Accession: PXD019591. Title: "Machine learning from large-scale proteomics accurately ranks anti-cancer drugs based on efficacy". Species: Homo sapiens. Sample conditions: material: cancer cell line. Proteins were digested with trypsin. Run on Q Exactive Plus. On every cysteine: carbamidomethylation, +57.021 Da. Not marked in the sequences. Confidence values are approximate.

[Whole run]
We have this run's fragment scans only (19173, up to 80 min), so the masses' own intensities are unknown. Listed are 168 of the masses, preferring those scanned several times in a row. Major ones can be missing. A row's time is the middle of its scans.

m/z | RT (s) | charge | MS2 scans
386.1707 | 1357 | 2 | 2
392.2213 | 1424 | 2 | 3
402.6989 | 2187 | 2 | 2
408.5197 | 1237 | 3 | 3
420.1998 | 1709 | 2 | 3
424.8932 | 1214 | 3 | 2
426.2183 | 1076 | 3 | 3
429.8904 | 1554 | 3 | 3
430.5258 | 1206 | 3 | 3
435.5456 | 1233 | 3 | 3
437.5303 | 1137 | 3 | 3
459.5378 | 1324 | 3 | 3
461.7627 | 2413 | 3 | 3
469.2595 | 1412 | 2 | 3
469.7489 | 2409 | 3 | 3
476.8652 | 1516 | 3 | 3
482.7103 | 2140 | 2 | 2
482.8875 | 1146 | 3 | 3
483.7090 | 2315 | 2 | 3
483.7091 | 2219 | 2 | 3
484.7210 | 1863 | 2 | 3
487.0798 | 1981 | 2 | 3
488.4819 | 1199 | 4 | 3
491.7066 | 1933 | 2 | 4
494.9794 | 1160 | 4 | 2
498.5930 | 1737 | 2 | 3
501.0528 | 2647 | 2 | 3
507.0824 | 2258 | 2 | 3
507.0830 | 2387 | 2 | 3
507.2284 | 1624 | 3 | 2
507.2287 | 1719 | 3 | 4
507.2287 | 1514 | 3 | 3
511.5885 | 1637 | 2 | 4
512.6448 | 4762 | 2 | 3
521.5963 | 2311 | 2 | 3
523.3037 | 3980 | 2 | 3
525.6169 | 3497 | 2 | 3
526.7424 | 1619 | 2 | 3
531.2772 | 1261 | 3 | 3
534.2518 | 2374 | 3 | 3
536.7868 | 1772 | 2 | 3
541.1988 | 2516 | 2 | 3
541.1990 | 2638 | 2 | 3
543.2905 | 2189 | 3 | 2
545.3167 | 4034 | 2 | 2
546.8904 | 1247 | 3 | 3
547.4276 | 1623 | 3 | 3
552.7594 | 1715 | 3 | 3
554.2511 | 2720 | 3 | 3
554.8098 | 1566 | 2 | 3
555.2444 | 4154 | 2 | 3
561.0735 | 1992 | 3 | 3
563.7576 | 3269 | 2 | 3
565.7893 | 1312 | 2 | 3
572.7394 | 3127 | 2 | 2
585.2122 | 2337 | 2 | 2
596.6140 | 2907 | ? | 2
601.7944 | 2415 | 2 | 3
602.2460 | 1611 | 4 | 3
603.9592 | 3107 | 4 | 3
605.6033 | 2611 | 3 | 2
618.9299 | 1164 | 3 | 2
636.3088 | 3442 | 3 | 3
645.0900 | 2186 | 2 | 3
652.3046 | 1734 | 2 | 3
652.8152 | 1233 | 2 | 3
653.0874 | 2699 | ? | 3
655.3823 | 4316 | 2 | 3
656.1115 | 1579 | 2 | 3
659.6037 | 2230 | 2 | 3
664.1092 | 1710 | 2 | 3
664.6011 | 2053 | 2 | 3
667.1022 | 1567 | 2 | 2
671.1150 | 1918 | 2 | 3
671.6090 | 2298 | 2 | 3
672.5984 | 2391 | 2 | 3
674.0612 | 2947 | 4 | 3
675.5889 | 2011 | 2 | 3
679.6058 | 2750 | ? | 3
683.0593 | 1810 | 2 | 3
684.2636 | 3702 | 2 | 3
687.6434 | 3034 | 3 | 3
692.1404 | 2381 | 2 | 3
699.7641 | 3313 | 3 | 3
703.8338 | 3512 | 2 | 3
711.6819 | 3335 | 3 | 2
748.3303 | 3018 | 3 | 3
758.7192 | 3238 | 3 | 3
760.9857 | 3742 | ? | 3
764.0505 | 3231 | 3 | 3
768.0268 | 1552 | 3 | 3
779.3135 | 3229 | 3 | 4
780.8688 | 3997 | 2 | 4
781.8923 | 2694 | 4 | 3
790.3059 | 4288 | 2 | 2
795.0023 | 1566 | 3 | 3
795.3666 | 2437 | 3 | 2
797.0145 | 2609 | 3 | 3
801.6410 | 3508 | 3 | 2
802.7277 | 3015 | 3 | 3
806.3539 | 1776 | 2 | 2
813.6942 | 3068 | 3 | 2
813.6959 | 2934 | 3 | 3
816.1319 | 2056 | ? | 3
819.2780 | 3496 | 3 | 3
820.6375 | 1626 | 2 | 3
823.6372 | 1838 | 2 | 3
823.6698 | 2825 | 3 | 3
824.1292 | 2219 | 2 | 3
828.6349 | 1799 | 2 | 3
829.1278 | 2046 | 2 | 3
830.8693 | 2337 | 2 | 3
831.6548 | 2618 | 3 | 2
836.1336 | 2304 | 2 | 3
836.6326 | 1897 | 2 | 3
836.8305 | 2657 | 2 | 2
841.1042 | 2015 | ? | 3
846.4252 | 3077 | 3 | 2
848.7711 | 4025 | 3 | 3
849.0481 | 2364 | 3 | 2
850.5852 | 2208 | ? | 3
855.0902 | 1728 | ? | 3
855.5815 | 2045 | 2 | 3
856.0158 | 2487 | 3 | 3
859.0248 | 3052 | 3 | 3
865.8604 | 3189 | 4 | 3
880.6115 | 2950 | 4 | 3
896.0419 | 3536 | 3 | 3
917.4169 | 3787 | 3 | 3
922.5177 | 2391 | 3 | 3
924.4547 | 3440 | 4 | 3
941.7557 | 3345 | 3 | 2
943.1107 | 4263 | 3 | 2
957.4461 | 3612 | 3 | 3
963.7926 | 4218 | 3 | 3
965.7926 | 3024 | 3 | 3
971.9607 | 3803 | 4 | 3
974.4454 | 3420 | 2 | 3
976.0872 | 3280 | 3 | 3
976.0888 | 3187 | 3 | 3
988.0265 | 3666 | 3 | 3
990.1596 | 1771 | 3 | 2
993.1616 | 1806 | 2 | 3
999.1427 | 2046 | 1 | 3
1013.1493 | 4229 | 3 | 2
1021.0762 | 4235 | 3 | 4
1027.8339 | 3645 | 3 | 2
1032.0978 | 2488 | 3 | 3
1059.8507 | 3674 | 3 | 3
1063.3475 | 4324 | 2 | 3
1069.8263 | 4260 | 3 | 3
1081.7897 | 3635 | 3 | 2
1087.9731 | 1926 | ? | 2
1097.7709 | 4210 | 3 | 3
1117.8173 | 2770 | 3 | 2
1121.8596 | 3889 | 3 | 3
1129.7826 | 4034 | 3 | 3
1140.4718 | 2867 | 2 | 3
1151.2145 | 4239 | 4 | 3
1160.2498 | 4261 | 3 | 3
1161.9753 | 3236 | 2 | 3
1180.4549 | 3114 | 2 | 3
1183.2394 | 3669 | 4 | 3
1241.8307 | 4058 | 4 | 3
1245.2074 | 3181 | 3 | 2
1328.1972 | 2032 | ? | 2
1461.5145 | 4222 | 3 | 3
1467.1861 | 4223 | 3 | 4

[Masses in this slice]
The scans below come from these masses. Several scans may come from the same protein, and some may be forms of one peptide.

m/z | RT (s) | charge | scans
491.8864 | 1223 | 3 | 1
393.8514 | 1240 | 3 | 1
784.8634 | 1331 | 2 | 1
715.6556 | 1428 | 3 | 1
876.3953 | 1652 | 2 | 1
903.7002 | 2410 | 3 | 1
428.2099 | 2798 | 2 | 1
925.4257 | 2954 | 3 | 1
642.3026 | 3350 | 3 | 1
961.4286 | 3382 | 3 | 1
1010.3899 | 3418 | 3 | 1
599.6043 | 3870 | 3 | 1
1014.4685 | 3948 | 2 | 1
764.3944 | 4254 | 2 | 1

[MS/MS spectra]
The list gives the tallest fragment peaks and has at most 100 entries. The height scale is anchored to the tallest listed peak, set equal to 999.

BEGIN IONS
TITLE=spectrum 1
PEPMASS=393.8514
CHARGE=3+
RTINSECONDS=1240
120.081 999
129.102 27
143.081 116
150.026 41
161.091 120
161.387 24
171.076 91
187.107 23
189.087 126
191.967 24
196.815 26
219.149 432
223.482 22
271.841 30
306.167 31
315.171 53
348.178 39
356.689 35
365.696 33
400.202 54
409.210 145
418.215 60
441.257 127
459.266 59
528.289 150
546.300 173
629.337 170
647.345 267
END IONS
Best match: no confident match

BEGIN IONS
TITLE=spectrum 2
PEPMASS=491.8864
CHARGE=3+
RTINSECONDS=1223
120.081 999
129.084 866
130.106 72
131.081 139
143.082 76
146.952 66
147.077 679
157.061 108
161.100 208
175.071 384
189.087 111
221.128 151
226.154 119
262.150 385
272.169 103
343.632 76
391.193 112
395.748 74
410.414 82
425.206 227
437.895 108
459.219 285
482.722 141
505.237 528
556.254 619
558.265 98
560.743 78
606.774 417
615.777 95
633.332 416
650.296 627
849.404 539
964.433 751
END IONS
Best match: SSSTFDSEKNESR (almost certain, 99%)
Protein: LIM domain and actin-binding protein 1 (LIMA1, Q9UHB6)
Fragment matches:
* 120.081 = immonium F
* 964.433 = y8
* 147.077 = a2
* 650.296 = y11(2+)
* 556.254 = y9(2+)
* 849.404 = y7
* 505.237 = y4
* 606.774 = y10(2+)
* 633.332 = y5
* 262.150 = y2
* 175.071 = b2
* 459.219 = int SEKN
* 425.206 = y7(2+)
* 482.722 = y8(2+)
* 391.193 = y3
* 189.087 = int ST
* 157.061 = b2-18

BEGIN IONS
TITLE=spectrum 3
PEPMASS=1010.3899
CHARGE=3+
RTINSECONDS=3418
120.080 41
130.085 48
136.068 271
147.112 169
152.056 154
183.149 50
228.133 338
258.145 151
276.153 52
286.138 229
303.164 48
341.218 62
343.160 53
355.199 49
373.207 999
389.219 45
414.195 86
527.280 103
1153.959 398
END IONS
Best match: ADVQLFMDDDSYSHHS(+79.97)GLEY(+79.97)ADPEK (less likely, 15%); ADVQLFMDDDSYS(+79.97)HHS(+79.97)GLEYADPEK (less likely, 10%); ADVQLFMDDDS(+79.97)YSHHS(+79.97)GLEYADPEK (less likely, 10%); ADVQLFMDDDSYS(+79.97)HHSGLEY(+79.97)ADPEK (less likely, 10%)
These differ only in where the modification sits.
Protein: Caveolin-2 (CAV2, P51636), if the peptide is right
Fragment matches for the leading candidate:
* 373.207 = y3
* 228.133 = int VQ
* 286.138 = b3
* 147.112 = y1
* 258.145 = a3
* 527.280 = b5
* 414.195 = b4
* 341.218 = int VQL
* 343.160 = int DVQ
* 276.153 = y2
* 355.199 = y3-18
* 130.085 = y1-17
* 389.219 = int QLF
* 120.080 = immonium F

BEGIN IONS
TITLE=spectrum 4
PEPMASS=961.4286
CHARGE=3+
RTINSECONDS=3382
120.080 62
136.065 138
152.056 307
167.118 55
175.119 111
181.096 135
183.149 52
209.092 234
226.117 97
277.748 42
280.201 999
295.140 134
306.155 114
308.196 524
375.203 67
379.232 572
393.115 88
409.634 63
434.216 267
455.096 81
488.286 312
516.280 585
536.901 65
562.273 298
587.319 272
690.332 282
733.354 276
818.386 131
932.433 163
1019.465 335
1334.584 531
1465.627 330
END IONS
Best match: (-17.03)-QPPPLAPQS(+79.97)PQGGVMGGSNSNQQQQMR (almost certain, 99%)
Protein: Transcriptional coactivator YAP1 (YAP1, P46937)
Fragment matches:
* 516.280 = b5
* 379.232 = int PPLA
* 1334.584 = y12
* 308.196 = int PPL
* 1019.465 = y8
* 1465.627 = y13
* 488.286 = a5
* 562.273 = y4
* 690.332 = y5
* 587.319 = b6
* 434.216 = y3
* 209.092 = b2
* 932.433 = y7
* 181.096 = a2
* 818.386 = y6
* 306.155 = y2
* 175.119 = y1
* 226.117 = int PQ
* 393.115 = int PQS(+79.97)

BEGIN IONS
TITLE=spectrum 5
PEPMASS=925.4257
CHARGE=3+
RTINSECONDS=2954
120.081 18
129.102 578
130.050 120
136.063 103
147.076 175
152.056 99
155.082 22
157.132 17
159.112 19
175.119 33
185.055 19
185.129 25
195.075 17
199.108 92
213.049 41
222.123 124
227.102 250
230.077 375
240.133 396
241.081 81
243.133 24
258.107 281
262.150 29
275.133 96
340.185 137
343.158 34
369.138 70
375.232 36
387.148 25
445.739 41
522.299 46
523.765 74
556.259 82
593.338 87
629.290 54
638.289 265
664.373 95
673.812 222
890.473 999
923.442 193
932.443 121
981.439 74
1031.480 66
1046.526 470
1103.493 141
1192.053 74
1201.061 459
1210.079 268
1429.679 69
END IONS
Best match: EKPELSEPSHLNGPSS(+79.97)DPEAAFLSR (about even, 40%); EKPELSEPSHLNGPS(+79.97)SDPEAAFLSR (less likely, 35%); EKPELSEPS(+79.97)HLNGPSSDPEAAFLSR (less likely, 10%)
These differ only in where the modification sits.
Protein: Serine/threonine-protein kinase WNK1 (WNK1, Q9H4A3)
Fragment matches for the leading candidate:
* 890.473 = y8
* 240.133 = b2-18
* 1210.079 = y23-98(2+)
* 340.185 = int PEL
* 932.443 = y18-98(2+)
* 664.373 = y6
* 593.338 = y5
* 556.259 = int PELSE
* 981.439 = y18(2+)
* 522.299 = y4
* 445.739 = y8(2+)
* 375.232 = y3
* 175.119 = y1
* 262.150 = y2
* 120.081 = immonium F

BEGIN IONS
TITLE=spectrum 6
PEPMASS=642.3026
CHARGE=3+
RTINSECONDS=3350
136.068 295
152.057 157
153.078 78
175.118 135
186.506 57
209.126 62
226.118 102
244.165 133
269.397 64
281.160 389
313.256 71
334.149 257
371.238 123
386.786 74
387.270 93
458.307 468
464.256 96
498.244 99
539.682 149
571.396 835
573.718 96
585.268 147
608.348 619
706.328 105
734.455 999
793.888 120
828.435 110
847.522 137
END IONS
Best match: KRTS(+79.97)S(+79.97)EDNLYLAVLR (about even, 45%); KRT(+79.97)SS(+79.97)EDNLYLAVLR (less likely, 20%); KRT(+79.97)S(+79.97)SEDNLYLAVLR (less likely, 20%)
These differ only in where the modification sits.
Protein: Isoform 4 of Plectin (PLEC, Q15149-4)
Fragment matches for the leading candidate:
* 734.455 = y6
* 571.396 = y5
* 458.307 = y4
* 539.682 = b8(2+)
* 175.118 = y1
* 387.270 = y3

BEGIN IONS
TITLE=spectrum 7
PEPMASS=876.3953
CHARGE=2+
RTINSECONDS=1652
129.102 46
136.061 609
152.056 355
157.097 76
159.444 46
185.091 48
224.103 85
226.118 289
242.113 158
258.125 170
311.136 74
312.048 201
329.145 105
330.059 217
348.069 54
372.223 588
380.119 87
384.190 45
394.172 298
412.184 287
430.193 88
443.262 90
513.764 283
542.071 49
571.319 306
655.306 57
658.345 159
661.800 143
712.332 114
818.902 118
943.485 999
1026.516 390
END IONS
Best match: SPGSTPTT(+79.97)PTSSQAPQK (almost certain, 98%)
Protein: Nuclear pore complex protein Nup214 (NUP214, P35658)
Fragment matches:
* 943.485 = y9
* 372.223 = y3
* 1026.516 = y10-98
* 571.319 = y5
* 226.118 = int PQ
* 412.184 = b5-18
* 513.764 = y10-98(2+)
* 658.345 = y6
* 242.113 = b3
* 661.800 = y12(2+)
* 712.332 = y13(2+)
* 329.145 = b4
* 443.262 = y4
* 430.193 = b5
* 380.119 = int PTT(+79.97)
* 224.103 = b3-18
* 157.097 = a2
* 311.136 = b4-18
* 185.091 = b2
* 129.102 = y1-18
* 384.190 = int SQAP

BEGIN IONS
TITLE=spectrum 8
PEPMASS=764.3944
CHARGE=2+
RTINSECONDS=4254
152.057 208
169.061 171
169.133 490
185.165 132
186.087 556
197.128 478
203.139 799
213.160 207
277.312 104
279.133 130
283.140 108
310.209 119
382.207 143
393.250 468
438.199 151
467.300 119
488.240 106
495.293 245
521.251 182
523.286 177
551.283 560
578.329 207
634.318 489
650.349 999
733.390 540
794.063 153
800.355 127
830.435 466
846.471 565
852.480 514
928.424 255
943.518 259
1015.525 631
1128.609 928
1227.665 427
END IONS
Best match: GQPVLT(+79.97)PPDQLVIA (almost certain, 99%)
Protein: Protein kinase C alpha type (PRKCA, P17252)
Fragment matches:
* 650.349 = int PPDQLV
* 1128.609 = b11-98
* 203.139 = y2
* 1015.525 = b10-98
* 551.283 = int PPDQL
* 186.087 = b2
* 852.480 = y8
* 1227.665 = b12-98
* 495.293 = b5
* 578.329 = b6-98
* 169.061 = b2-17
* 438.199 = int PPDQ
* 382.207 = b4
* 310.209 = int PVL
* 467.300 = a5
* 283.140 = b3

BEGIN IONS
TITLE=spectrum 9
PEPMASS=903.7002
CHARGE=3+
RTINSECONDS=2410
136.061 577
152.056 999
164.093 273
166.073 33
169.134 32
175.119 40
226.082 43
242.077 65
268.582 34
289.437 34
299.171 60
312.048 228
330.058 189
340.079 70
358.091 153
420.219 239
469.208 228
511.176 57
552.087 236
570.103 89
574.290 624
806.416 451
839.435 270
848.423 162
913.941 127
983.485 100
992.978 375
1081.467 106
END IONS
Best match: AS(+79.97)SDGEGTMSRPASVDGSPVS(+79.97)PSTNR (about even, 45%); ASS(+79.97)DGEGTMSRPASVDGSPVS(+79.97)PSTNR (about even, 45%)
These differ only in where the modification sits.
Protein: Insulin receptor substrate 1 (IRS1, P35568)
Fragment matches for the leading candidate:
* 574.290 = y5
* 992.978 = y20-98(2+)
* 839.435 = y8-98
* 420.219 = y8-98(2+)
* 469.208 = y8(2+)
* 848.423 = y17-98(2+)
* 913.941 = y18-98(2+)
* 1081.467 = y10
* 983.485 = y10-98
* 175.119 = y1

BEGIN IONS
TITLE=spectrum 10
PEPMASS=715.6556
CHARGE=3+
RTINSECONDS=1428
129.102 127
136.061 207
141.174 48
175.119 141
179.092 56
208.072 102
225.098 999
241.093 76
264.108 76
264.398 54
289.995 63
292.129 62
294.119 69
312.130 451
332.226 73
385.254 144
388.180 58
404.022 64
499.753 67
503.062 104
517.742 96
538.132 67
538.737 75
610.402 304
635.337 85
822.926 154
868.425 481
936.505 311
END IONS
Best match: SHSPGTSNQSQPCS(+79.97)PKPIR (highly likely, 90%)
Protein: mRNA (2'-O-methyladenosine-N(6)-)-methyltransferase (PCIF1, Q9H4Z3)
Fragment matches:
* 225.098 = b2
* 868.425 = y16-98(2+)
* 312.130 = b3
* 936.505 = y8-98
* 610.402 = y5
* 385.254 = y3
* 175.119 = y1
* 517.742 = y8(2+)
* 294.119 = b3-18

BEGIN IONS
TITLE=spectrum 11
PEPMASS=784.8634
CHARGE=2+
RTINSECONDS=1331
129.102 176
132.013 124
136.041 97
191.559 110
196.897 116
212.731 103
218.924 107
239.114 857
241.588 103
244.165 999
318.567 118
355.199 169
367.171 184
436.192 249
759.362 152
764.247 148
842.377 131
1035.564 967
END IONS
Best match: THQS(+79.97)PPQQNVQPK (highly likely, 90%)
Protein: Bromodomain-containing protein 4 (BRD4, O60885)
Fragment matches:
* 244.165 = y2
* 1035.564 = y9
* 239.114 = b2
* 436.192 = b4-98
* 367.171 = b3
* 129.102 = y1-18
* 355.199 = y3-17

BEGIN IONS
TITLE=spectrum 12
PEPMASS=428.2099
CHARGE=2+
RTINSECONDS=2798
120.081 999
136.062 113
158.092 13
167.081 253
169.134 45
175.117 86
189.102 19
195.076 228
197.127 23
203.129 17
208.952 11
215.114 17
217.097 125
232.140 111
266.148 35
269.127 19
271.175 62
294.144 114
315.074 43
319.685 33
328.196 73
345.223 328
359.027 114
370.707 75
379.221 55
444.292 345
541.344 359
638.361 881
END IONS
Best match: FS(+79.97)PVLGR (almost certain, 99%)
Protein: Aladin (AAAS, Q9NRG9)
Fragment matches:
* 120.081 = immonium F
* 541.344 = y5
* 444.292 = y4
* 345.223 = y3
* 217.097 = b2-98
* 232.140 = y2
* 175.117 = y1
* 328.196 = y3-17
* 271.175 = y5(2+)
* 379.221 = p-98(2+)
* 169.134 = int PV-28
* 315.074 = b2
* 197.127 = int PV
* 215.114 = y2-17
* 158.092 = y1-17

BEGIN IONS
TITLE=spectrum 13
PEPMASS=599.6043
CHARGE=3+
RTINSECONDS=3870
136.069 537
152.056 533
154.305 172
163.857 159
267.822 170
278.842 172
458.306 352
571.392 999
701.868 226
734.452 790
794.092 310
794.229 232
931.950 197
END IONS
Best match: RTS(+79.97)S(+79.97)EDNLYLAVLR (less likely, 30%); RT(+79.97)S(+79.97)SEDNLYLAVLR (less likely, 15%); RT(+79.97)SS(+79.97)EDNLYLAVLR (less likely, 15%)
These differ only in where the modification sits.
Protein: Isoform 4 of Plectin (PLEC, Q15149-4), if the peptide is right
Fragment matches for the leading candidate:
* 571.392 = y5
* 734.452 = y6
* 458.306 = y4

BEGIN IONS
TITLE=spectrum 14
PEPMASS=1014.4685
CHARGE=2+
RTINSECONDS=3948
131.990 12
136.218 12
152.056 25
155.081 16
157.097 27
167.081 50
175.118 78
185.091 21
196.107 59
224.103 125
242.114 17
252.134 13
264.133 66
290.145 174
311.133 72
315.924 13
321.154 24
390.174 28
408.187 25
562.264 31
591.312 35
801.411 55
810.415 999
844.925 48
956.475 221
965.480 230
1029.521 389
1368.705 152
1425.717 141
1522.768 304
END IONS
Best match: SPGS(+79.97)PPGPELPIETALDDR (highly likely, 95%)
Protein: Partitioning defective 3 homolog (PARD3, Q8TEW0)
Fragment matches:
* 810.415 = y15(2+)
* 1029.521 = y9
* 1522.768 = y14
* 965.480 = p-98(2+)
* 290.145 = y2
* 1368.705 = y12
* 1425.717 = y13
* 224.103 = b3-18
* 175.118 = y1
* 311.133 = b4-98
* 801.411 = y15-18(2+)
* 167.081 = b2-18
* 844.925 = y16-98(2+)
* 591.312 = int PPGPEL
* 562.264 = b7-98
* 157.097 = a2
* 408.187 = b5-98
* 185.091 = b2
* 242.114 = b3
* 155.081 = int PG
* 252.134 = int PPG

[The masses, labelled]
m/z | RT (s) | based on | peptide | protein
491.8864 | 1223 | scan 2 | SSSTFDSEKNESR | LIMA1
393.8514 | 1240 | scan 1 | not assigned | -
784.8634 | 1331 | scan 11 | THQS(+79.97)PPQQNVQPK | BRD4
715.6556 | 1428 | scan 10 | SHSPGTSNQSQPCS(+79.97)PKPIR | PCIF1
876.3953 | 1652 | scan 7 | SPGSTPTT(+79.97)PTSSQAPQK | NUP214
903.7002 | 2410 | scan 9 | AS(+79.97)SDGEGTMSRPASVDGSPVS(+79.97)PSTNR (site uncertain) | IRS1
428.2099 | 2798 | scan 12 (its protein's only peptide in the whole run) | FS(+79.97)PVLGR | AAAS (rests on one peptide)
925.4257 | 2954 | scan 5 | EKPELSEPSHLNGPSS(+79.97)DPEAAFLSR (site uncertain) | WNK1
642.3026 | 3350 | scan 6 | KRTS(+79.97)S(+79.97)EDNLYLAVLR (site uncertain) | PLEC
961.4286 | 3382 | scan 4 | (-17.03)-QPPPLAPQS(+79.97)PQGGVMGGSNSNQQQQMR | YAP1
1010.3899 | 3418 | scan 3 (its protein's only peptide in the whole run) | ADVQLFMDDDSYSHHS(+79.97)GLEY(+79.97)ADPEK (only a guess) | CAV2, if the peptide is right (rests on one peptide)
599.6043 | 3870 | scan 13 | RTS(+79.97)S(+79.97)EDNLYLAVLR (only a guess) | PLEC, if the peptide is right
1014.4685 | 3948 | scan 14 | SPGS(+79.97)PPGPELPIETALDDR | PARD3
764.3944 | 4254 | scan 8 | GQPVLT(+79.97)PPDQLVIA | PRKCA